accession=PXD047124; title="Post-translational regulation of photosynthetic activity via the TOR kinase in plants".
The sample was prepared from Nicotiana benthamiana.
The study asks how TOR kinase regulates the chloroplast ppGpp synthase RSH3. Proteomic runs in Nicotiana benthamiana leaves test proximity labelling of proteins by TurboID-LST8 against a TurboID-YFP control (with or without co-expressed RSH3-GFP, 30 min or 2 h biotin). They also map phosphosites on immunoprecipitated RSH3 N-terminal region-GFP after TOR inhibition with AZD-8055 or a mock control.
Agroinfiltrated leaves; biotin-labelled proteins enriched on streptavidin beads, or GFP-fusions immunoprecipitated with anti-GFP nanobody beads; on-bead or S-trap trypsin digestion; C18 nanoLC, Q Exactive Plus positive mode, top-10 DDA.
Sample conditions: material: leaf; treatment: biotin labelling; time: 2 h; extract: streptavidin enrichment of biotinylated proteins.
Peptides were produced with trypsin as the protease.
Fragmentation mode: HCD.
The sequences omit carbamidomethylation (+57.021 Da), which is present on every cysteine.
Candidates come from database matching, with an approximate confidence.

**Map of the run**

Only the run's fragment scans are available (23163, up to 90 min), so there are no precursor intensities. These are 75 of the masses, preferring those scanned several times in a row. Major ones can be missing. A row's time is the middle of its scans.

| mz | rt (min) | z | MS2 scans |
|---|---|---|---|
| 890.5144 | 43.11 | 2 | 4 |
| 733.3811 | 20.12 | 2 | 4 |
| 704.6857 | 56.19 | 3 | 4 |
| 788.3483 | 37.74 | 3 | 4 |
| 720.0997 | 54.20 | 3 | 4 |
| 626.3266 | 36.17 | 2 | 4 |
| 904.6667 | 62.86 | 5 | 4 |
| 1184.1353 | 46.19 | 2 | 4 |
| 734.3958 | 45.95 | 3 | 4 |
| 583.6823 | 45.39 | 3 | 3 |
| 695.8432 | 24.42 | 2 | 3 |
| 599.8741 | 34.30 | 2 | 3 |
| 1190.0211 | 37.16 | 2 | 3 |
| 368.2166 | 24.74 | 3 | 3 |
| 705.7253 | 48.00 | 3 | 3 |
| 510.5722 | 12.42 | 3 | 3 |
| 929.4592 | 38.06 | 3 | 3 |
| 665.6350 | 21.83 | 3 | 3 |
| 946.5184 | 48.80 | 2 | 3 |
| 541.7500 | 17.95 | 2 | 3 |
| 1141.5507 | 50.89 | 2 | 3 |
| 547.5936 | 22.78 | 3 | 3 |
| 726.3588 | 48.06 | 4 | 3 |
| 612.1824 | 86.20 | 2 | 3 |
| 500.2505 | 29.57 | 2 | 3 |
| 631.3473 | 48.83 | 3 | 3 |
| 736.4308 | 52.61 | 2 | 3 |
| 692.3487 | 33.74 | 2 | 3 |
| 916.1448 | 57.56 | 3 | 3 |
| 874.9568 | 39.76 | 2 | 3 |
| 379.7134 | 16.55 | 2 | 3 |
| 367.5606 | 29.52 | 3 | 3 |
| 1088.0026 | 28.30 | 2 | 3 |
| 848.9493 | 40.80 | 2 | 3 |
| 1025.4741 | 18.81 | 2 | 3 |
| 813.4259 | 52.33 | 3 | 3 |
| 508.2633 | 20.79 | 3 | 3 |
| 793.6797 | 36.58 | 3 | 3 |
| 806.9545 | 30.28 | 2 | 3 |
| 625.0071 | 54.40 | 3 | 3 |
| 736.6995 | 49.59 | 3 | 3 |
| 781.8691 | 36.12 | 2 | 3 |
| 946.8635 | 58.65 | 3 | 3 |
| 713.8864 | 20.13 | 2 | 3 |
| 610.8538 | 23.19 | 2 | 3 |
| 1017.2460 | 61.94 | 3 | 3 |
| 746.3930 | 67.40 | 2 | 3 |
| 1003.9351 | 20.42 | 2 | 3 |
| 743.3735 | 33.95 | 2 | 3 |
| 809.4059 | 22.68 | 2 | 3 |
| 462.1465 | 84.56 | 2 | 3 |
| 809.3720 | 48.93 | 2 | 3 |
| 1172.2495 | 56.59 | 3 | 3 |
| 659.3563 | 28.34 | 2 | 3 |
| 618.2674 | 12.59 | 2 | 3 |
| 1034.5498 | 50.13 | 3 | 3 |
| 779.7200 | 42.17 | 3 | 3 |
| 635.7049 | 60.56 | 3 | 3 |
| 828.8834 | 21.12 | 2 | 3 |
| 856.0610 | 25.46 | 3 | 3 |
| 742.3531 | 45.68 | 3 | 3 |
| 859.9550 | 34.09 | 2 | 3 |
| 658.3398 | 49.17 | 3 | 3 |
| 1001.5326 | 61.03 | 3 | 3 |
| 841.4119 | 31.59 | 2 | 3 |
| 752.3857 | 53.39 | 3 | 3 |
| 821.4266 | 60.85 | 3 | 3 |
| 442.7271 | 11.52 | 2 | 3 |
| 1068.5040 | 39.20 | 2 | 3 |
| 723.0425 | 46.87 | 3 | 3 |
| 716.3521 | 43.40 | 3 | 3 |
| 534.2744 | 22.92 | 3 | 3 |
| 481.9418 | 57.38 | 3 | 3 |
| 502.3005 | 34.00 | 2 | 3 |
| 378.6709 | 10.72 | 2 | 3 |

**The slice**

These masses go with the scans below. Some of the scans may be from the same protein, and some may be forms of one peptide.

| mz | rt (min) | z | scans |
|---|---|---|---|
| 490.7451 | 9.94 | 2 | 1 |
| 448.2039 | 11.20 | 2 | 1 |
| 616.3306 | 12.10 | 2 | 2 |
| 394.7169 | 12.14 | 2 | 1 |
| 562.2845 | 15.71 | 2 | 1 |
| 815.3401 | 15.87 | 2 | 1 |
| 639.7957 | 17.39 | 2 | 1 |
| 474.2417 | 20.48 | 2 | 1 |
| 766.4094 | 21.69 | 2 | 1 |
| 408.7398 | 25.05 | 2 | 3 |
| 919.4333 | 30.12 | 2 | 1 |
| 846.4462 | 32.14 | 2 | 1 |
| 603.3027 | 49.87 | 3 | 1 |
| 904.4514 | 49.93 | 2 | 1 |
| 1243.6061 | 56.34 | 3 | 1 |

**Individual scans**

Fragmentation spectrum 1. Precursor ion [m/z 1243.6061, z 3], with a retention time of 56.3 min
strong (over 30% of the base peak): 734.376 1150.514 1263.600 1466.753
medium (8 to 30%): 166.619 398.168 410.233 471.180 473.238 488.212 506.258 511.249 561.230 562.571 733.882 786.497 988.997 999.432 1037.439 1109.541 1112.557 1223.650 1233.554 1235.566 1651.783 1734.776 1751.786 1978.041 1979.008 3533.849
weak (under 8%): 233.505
Peak assignments: 506.258: y5, 734.376: y7, 1109.541: y10, 1466.753: y13, 733.882: y13(2+), 988.997: y18(2+), 1037.439: b9, 1150.514: b10, 1263.600: b11, 1751.786: b17, 471.180: b4-NH3, 1734.776: b17-NH3, 398.168: internal-PEGN, 473.238: internal-PFLD, 511.249: internal-PEGNI
Sequences that fit:
1. KEDDGDTYLLLN(deam)GSGATPEGNIPFLDLFDINTGSK picked at isotope +1 (confidence 45%)
2. KEDDGDTYLLLNGSGATPEGNIPFLDLFDINTGSK picked at isotope +2 (confidence 15%)
3. something else (confidence 40%)
Protein: Probable glutamyl endopeptidase, chloroplastic (LOC104224688, A0A1U7W3Q2, Nicotiana sylvestris), if the peptide is right

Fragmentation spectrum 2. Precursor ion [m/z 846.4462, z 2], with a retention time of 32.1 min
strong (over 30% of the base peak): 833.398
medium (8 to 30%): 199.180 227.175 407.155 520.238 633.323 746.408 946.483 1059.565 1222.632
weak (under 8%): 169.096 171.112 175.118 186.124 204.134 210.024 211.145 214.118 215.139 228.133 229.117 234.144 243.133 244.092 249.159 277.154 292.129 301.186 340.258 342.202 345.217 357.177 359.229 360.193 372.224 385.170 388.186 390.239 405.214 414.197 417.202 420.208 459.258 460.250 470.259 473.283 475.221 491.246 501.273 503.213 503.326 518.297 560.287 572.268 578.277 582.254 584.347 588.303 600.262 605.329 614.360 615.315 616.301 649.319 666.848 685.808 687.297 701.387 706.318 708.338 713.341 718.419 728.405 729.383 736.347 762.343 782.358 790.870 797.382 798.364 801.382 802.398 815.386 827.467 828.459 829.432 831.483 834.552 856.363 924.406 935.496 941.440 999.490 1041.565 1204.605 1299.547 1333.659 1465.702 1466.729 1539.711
Peak assignments: 234.144: y2, 420.208: y4, 491.246: y5, 578.277: y6, 649.319: y7, 736.347: y8, 833.398: y9, 417.202: y9(2+), 946.483: y10, 1059.565: y11, 1222.632: y12, 1465.702: y14, 227.175: b2, 342.202: b3, 470.259: b4, 633.323: b5, 746.408: b6, 815.386: y9-H2O, 1041.565: y11-H2O, 1333.659: y13-NH3, 666.848: y13-H2O(2+), 615.315: b5-H2O, 616.301: b5-NH3, 728.405: b6-H2O, 729.383: b6-NH3, 199.180: a2, 605.329: a5, 211.145: internal-IP, 229.117: internal-LD, 244.092: internal-DQ, 249.159: internal-YL-CO, 277.154: internal-YL, 292.129: internal-QY, 357.177: internal-LDQ, 390.239: internal-YLI, 405.214: internal-QYL, 407.155: internal-DQY, 414.197: internal-PSASA, 518.297: internal-QYLI, 520.238: internal-LDQY
Sequences that fit:
1. ILDQYLIPSASAGESK (confidence 99%)
Protein: 14-3-3-like protein D (LOC104214895, A0A1U7VKQ1, Nicotiana sylvestris)

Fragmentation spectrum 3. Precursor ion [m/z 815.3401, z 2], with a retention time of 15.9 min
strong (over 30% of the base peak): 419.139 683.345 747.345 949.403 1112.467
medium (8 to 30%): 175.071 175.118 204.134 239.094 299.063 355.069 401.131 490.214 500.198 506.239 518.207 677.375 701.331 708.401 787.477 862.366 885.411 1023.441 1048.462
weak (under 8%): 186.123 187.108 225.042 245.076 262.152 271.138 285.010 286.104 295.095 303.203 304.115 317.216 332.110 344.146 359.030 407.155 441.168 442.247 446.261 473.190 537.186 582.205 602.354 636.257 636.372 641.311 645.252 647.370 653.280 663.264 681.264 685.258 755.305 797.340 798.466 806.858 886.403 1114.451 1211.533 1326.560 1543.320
Peak assignments: 175.118: y1, 262.152: y2, 506.239: y4, 747.345: y7, 862.366: y8, 949.403: y9, 1112.467: y10, 1211.533: y11, 1326.560: y12, 175.071: b2, 304.115: b3, 419.139: b4, 518.207: b5, 681.264: b6, 683.345: y7-CH4SO, 1048.462: y10-CH4SO, 286.104: b3-H2O, 401.131: b4-H2O, 500.198: b5-H2O, 663.264: b6-H2O, 490.214: a5, 653.280: a6, 245.076: internal-ED, 332.110: internal-SED, 344.146: internal-EDV
Sequences that fit:
1. SSEDVYSDPGSPM(ox)SR (confidence 99%)
Protein: Probable glutamyl endopeptidase, chloroplastic (LOC104224688, A0A1U7W3Q2, Nicotiana sylvestris)

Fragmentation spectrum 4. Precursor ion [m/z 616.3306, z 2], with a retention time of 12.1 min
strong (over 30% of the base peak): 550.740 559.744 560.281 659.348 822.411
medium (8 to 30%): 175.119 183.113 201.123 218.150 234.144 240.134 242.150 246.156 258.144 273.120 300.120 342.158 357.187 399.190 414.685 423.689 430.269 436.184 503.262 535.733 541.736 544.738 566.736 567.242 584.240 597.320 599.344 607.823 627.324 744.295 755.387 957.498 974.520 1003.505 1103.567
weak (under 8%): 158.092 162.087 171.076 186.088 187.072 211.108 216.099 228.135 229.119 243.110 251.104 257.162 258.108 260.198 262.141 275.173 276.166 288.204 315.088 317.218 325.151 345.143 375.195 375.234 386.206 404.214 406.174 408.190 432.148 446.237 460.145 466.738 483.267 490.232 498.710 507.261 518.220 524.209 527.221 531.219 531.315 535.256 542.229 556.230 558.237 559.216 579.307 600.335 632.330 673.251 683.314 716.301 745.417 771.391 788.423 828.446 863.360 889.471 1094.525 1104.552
Peak assignments: 275.173: y2, 404.214: y3, 632.330: y5, 745.417: y6, 974.520: y8, 1103.567: y9, 258.144: b2, 600.335: b5, 828.446: b7, 957.498: b8, 257.162: y2-H2O, 386.206: y3-H2O, 240.134: b2-H2O, 607.823: precursor-NH3(2+)
Sequences that fit:
1. KETQLEVEQK (confidence 90%)
Protein: ATP synthase subunit b', chloroplastic-like (LOC104224816, A0A1U7W864, Nicotiana sylvestris)

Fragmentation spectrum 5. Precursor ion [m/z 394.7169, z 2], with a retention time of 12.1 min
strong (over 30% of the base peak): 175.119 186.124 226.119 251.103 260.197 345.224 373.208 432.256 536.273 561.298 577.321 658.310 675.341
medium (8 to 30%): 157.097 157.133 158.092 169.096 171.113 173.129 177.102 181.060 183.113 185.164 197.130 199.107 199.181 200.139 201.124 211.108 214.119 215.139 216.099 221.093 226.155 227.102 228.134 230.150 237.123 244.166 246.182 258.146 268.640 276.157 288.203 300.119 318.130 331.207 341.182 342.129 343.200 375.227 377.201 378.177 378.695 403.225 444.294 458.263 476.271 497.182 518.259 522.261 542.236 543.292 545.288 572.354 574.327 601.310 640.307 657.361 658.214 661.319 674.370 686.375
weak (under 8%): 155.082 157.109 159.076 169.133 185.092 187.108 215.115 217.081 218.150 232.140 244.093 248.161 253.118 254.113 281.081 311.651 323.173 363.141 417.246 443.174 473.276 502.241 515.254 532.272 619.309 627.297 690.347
Peak assignments: 175.119: y1, 288.203: y2, 345.224: y3, 432.256: y4, 561.298: y5, 675.341: y6, 228.134: b2, 157.109: y1-H2O, 158.092: y1-NH3, 543.292: y5-H2O, 658.310: y6-NH3, 211.108: b2-NH3, 200.139: a2, 258.146: internal-SGI
Sequences that fit:
1. LNESGIR (confidence 99%)
Protein: proline--tRNA ligase (LOC104226125, A0A1U7WCD8, Nicotiana sylvestris)

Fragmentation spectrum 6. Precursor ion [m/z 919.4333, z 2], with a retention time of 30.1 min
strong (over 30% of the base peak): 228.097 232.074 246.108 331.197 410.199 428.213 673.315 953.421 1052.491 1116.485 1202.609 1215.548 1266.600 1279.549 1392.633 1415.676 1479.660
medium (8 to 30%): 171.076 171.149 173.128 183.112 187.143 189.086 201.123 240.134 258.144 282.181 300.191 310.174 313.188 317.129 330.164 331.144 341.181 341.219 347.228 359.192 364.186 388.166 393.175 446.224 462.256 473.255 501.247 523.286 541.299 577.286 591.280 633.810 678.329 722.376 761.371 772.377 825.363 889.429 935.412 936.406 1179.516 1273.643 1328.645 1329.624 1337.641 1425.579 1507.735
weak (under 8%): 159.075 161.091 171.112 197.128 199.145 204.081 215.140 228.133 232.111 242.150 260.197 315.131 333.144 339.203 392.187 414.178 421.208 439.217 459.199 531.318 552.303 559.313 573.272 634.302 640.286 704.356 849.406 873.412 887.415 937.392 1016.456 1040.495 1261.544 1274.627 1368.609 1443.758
Peak assignments: 260.197: y2, 347.228: y3, 462.256: y4, 577.286: y5, 678.329: y6, 825.363: y7, 953.421: y8, 1116.485: y9, 1279.549: y10, 640.286: y10(2+), 1392.633: y11, 1479.660: y12, 189.086: b2, 246.108: b3, 359.192: b4, 446.224: b5, 559.313: b6, 722.376: b7, 761.371: y7-CH4SO, 889.429: y8-CH4SO, 935.412: y8-H2O, 936.406: y8-NH3, 1052.491: y9-CH4SO, 1215.548: y10-CH4SO, 1261.544: y10-H2O, 1415.676: y12-CH4SO, 171.076: b2-H2O, 228.097: b3-H2O, 341.181: b4-H2O, 428.213: b5-H2O, 541.299: b6-H2O, 704.356: b7-H2O, 161.091: a2, 331.197: a4, 159.075: internal-TG, 171.112: internal-GI, 173.128: internal-IS-CO, 183.112: internal-IS-H2O, 201.123: internal-IS, 240.134: internal-GIS-H2O, 258.144: internal-GIS, 364.186: internal-SLY
Sequences that fit:
1. STGISLYYQM(ox)TDDSLK (confidence 75%)
2. something else (confidence 25%)

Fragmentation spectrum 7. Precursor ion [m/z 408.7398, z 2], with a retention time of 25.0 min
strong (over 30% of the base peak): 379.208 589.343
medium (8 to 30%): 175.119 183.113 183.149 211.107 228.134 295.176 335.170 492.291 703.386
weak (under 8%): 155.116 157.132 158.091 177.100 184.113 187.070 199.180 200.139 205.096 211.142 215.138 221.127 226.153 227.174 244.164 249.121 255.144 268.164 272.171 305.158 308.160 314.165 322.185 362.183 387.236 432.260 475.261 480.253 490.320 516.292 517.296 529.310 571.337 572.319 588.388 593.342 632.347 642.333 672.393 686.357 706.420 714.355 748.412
Peak assignments: 175.119: y1, 322.185: y2, 379.208: y3, 492.291: y4, 589.343: y5, 295.176: y5(2+), 703.386: y6, 228.134: b2, 158.091: y1-NH3, 305.158: y2-NH3, 362.183: y3-NH3, 475.261: y4-NH3, 572.319: y5-NH3, 686.357: y6-NH3, 211.107: b2-NH3, 308.160: b3-NH3, 200.139: a2, 177.100: internal-GF-CO, 183.149: internal-PL-CO, 205.096: internal-GF, 211.142: internal-PL, 268.164: internal-PLG
Sequences that fit:
1. INPLGFR (confidence 99%)
Protein: Small ribosomal subunit protein uS3c (rps3, Q3C1L6, Nicotiana sylvestris)

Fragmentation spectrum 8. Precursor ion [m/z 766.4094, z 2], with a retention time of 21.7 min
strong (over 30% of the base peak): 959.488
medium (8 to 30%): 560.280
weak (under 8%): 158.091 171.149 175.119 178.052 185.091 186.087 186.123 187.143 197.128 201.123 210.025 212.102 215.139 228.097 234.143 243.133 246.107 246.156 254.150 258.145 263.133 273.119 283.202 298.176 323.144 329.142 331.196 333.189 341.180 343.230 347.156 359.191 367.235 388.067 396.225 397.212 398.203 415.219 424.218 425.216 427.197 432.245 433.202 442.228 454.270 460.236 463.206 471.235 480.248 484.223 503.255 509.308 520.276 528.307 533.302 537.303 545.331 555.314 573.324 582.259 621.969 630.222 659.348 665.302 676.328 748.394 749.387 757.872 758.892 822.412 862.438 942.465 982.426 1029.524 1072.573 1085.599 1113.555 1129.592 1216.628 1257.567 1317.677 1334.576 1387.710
Peak assignments: 175.119: y1, 333.189: y3, 533.302: y5, 748.394: y7, 862.438: y8, 959.488: y9, 480.248: y9(2+), 1072.573: y10, 1129.592: y11, 1216.628: y12, 1317.677: y13, 659.348: y13(2+), 215.139: b2, 460.236: b5, 573.324: b6, 158.091: y1-NH3, 942.465: y9-NH3, 197.128: b2-H2O, 298.176: b3-H2O, 442.228: b5-H2O, 555.314: b6-H2O, 187.143: a2, 432.245: a5, 545.331: a6, 201.123: internal-SL, 212.102: internal-PN, 228.097: internal-TSG-H2O, 246.107: internal-TSG, 258.145: internal-SGI, 347.156: internal-TTSG, 359.191: internal-TSGI, 427.197: internal-PNSQ
Sequences that fit:
1. LTTSGIPNSQSLASR (confidence 99%)
Protein: Protein transport protein Sec24-like At3g07100 (LOC104238491, A0A1U7XNG1, Nicotiana sylvestris)

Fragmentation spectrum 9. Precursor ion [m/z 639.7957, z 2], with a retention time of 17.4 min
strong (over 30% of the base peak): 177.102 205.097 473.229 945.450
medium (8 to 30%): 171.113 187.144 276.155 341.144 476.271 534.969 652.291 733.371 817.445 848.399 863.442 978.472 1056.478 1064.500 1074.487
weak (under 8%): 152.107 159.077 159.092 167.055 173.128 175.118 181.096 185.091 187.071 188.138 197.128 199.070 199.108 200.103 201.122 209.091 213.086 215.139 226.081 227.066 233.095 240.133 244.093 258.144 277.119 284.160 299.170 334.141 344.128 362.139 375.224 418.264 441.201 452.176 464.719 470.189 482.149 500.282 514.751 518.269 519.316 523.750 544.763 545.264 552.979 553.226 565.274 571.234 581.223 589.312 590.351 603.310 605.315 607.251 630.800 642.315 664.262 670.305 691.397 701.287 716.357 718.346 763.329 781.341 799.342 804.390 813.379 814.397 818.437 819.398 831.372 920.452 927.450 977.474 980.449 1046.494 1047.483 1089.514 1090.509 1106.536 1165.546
Peak assignments: 276.155: y2, 375.224: y3, 476.271: y4, 605.315: y5, 733.371: y6, 848.399: y7, 945.450: y8, 473.229: y8(2+), 1074.487: y9, 205.097: b2, 334.141: b3, 258.144: y2-H2O, 831.372: y7-NH3, 464.719: y8-NH3(2+), 1056.478: y9-H2O, 177.102: a2, 173.128: internal-TV-CO, 185.091: internal-PD-CO, 201.122: internal-TV, 213.086: internal-PD, 244.093: internal-DQ, 277.119: internal-FE, 341.144: internal-PDQ, 470.189: internal-EPDQ, 571.234: internal-PDQET, 670.305: internal-PDQETV
Sequences that fit:
1. GFEPDQETVEK (confidence 99%)
Protein: ornithine carbamoyltransferase (LOC104239786, A0A1U7Y202, Nicotiana sylvestris)

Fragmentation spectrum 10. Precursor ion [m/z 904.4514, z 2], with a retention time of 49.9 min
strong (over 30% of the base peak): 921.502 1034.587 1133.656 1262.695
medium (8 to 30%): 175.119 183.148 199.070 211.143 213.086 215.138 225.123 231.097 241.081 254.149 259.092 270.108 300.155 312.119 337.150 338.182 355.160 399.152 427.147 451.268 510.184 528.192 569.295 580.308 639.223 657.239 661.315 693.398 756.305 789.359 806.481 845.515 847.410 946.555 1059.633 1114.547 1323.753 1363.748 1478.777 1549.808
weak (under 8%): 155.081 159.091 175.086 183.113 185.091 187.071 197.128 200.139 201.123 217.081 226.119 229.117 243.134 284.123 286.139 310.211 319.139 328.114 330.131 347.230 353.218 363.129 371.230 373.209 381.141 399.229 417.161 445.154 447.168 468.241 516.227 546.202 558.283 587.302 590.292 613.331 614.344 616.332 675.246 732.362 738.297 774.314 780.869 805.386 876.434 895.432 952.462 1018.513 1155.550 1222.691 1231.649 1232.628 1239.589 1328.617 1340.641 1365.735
Peak assignments: 175.119: y1, 338.182: y2, 451.268: y3, 580.308: y4, 693.398: y5, 806.481: y6, 921.502: y7, 1034.587: y8, 1133.656: y9, 1262.695: y10, 1363.748: y11, 1478.777: y12, 1549.808: y13, 259.092: b2, 330.131: b3, 445.154: b4, 546.202: b5, 675.246: b6, 774.314: b7, 241.081: b2-H2O, 312.119: b3-H2O, 427.147: b4-H2O, 528.192: b5-H2O, 657.239: b6-H2O, 756.305: b7-H2O, 231.097: a2, 417.161: a4, 187.071: internal-AD, 199.070: internal-DT-H2O, 201.123: internal-EV-CO, 215.138: internal-LE-CO, 217.081: internal-DT, 225.123: internal-LE-H2O, 229.117: internal-EV, 243.134: internal-LE
Sequences that fit:
1. EEADTEVLDILELYR (confidence 99%)
Protein: proline--tRNA ligase (LOC104226125, A0A1U7WCD8, Nicotiana sylvestris)

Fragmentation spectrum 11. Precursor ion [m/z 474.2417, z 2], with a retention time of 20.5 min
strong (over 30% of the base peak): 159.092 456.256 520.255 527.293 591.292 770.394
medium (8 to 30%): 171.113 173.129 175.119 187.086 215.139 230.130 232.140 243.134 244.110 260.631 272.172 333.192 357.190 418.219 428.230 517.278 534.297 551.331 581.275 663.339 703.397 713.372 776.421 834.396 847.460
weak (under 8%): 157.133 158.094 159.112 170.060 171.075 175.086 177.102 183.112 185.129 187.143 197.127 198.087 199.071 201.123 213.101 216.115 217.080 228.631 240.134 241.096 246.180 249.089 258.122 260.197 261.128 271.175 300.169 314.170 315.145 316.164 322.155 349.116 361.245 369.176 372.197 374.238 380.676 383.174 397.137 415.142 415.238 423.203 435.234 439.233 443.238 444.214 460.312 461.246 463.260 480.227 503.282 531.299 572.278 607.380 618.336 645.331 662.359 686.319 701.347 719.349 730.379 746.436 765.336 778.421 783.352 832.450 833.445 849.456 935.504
Peak assignments: 175.119: y1, 322.155: y2, 423.203: y3, 520.255: y4, 260.631: y4(2+), 591.292: y5, 834.396: y7, 171.113: b2, 357.190: b3, 428.230: b4, 158.094: y1-NH3, 456.256: y4-CH4SO, 228.631: y4-CH4SO(2+), 527.293: y5-CH4SO, 713.372: y6-CH4SO, 380.676: y6-NH3(2+), 770.394: y7-CH4SO, 315.145: internal-GWA, 159.092: imm W
Sequences that fit:
1. LGWAPTM(ox)R (confidence 99%)
Protein: GDP-mannose 3,5-epimerase 1-like (LOC104217072, A0A1U7VUE1, Nicotiana sylvestris)

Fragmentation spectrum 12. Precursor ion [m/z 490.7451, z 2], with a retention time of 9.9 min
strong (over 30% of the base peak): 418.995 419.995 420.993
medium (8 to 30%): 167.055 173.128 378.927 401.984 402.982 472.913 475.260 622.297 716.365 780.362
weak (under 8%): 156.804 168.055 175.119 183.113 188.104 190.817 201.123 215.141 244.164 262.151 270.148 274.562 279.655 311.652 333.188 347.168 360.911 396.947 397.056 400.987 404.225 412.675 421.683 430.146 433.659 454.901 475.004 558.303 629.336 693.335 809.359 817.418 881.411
Peak assignments: 175.119: y1, 262.151: y2, 333.188: y3, 404.225: y4, 475.260: y5, 622.297: y6, 311.652: y6(2+), 693.335: y7, 347.168: y7(2+), 780.362: y8, 881.411: y9, 201.123: b2, 558.303: y6-CH4SO, 279.655: y6-CH4SO(2+), 629.336: y7-CH4SO, 716.365: y8-CH4SO, 817.418: y9-CH4SO, 183.113: b2-H2O, 270.148: b3-H2O, 173.128: a2
Sequences that fit:
1. VTSAM(ox)AAASR (confidence 99%)
Protein: Uncharacterized protein LOC104215602 isoform X1 (LOC104215602, A0A1U7VFU2, Nicotiana sylvestris)

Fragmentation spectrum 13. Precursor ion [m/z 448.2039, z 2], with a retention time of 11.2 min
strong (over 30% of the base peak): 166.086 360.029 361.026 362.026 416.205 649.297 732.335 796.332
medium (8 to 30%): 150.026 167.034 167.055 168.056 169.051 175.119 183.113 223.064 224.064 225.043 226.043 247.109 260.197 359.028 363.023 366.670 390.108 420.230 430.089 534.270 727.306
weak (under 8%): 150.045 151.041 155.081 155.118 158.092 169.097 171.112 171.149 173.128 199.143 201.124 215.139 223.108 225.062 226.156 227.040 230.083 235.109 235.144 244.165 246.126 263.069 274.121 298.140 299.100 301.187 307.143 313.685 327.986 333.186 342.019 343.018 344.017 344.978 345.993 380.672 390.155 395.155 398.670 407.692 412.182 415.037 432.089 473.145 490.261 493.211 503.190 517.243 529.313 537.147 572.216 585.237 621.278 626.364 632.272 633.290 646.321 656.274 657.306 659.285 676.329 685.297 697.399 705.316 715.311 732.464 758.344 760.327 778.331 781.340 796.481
Peak assignments: 260.197: y2, 420.230: y3, 534.270: y4, 649.297: y5, 796.332: y6, 398.670: y6(2+), 247.109: b2, 517.243: y4-NH3, 632.272: y5-NH3, 732.335: y6-CH4SO, 366.670: y6-CH4SO(2+), 390.155: y6-NH3(2+), 183.113: b2-CH4SO, 298.140: b3-CH4SO, 412.182: b4-CH4SO, 572.216: b5-CH4SO, 685.297: b6-CH4SO, 416.205: precursor-CH4SO(2+)
Sequences that fit:
1. VM(ox)DNCLK (confidence 98%)
Protein: GDP-mannose 3,5-epimerase 1-like (LOC104217072, A0A1U7VUE1, Nicotiana sylvestris)

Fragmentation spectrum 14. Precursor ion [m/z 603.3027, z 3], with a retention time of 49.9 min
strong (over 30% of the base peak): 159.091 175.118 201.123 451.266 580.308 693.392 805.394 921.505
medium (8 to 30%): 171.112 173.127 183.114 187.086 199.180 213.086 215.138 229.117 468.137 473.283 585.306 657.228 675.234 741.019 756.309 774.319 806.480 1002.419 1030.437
Same neutral mass as scan 10, in a different charge state and at about the same time. The peaks in common include scan 10's b6, b7, y1, y3, y4, y5, y6 and y7.
Peak assignments: 175.118: y1, 451.266: y3, 580.308: y4, 693.392: y5, 806.480: y6, 921.505: y7, 675.234: b6, 774.319: b7, 1002.419: b9, 657.228: b6-H2O, 756.309: b7-H2O, 201.123: internal-EV-CO, 229.117: internal-EV
Sequences that fit:
1. EEADTEVLDILELYR (confidence 99%)
Protein: proline--tRNA ligase (LOC104226125, A0A1U7WCD8, Nicotiana sylvestris)

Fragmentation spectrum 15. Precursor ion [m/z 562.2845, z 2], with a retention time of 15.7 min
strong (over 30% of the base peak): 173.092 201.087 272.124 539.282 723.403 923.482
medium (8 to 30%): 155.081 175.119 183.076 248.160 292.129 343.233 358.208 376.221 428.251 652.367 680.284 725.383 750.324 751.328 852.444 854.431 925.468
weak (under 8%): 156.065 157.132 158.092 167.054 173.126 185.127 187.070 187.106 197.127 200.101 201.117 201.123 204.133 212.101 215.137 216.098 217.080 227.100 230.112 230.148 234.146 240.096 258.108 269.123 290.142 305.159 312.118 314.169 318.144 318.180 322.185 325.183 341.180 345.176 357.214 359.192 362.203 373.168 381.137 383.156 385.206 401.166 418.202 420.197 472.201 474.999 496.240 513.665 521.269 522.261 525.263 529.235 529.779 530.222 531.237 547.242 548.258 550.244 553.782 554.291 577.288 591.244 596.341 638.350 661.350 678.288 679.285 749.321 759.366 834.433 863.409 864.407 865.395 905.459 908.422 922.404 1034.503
Peak assignments: 248.160: y2, 376.221: y3, 539.282: y4, 652.367: y5, 723.403: y6, 362.203: y6(2+), 852.444: y7, 923.482: y8, 201.087: b2, 272.124: b3, 401.166: b4, 472.201: b5, 230.148: y2-H2O, 358.208: y3-H2O, 359.192: y3-NH3, 521.269: y4-H2O, 834.433: y7-H2O, 183.076: b2-H2O, 383.156: b4-H2O, 173.092: a2, 373.168: a4, 157.132: internal-AL-CO, 185.127: internal-AL, 212.101: internal-QT-H2O, 230.112: internal-QT, 292.129: internal-YQ, 314.169: internal-EAL, 385.206: internal-AEAL
Sequences that fit:
1. AEAEALYQTK (confidence 99%)

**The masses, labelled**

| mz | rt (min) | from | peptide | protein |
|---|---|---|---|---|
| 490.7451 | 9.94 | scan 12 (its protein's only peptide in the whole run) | VTSAM(ox)AAASR | Uncharacterized protein LOC104215602 isoform X1 (A0A1U7VFU2) (rests on one peptide) |
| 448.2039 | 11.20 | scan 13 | VM(ox)DNCLK | GDP-mannose 3,5-epimerase 1-like (A0A1U7VUE1) |
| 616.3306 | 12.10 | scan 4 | KETQLEVEQK | ATP synthase subunit b', chloroplastic-like (A0A1U7W864) |
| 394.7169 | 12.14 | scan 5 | LNESGIR | proline--tRNA ligase (A0A1U7WCD8) |
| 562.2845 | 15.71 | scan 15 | AEAEALYQTK | - |
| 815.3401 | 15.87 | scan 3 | SSEDVYSDPGSPM(ox)SR | Probable glutamyl endopeptidase, chloroplastic (A0A1U7W3Q2) |
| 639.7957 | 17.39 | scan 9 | GFEPDQETVEK | ornithine carbamoyltransferase (A0A1U7Y202) |
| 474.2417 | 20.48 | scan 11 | LGWAPTM(ox)R | GDP-mannose 3,5-epimerase 1-like (A0A1U7VUE1) |
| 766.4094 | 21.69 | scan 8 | LTTSGIPNSQSLASR | Protein transport protein Sec24-like At3g07100 (A0A1U7XNG1) |
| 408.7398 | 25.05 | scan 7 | INPLGFR | rps3 |
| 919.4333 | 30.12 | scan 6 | STGISLYYQM(ox)TDDSLK (uncertain) | - |
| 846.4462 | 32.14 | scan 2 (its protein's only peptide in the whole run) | ILDQYLIPSASAGESK | 14-3-3-like protein D (A0A1U7VKQ1) (rests on one peptide) |
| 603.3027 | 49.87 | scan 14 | EEADTEVLDILELYR | proline--tRNA ligase (A0A1U7WCD8) |
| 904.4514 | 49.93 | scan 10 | EEADTEVLDILELYR | proline--tRNA ligase (A0A1U7WCD8) |
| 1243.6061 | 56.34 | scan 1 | KEDDGDTYLLLN(deam)GSGATPEGNIPFLDLFDINTGSK picked at isotope +1 (only a guess) | Probable glutamyl endopeptidase, chloroplastic (A0A1U7W3Q2), if the peptide is right |

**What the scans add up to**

- Scans 5, 10 and 14: 2 peptides of proline--tRNA ligase (LOC104226125, A0A1U7WCD8, Nicotiana sylvestris). These scans cover residues 200-214 and 348-354 of its 517 residues.
- Scans 11 and 13: 2 peptides of GDP-mannose 3,5-epimerase 1-like (LOC104217072, A0A1U7VUE1, Nicotiana sylvestris). These scans cover residues 81-87 and 316-323 of its 376 residues.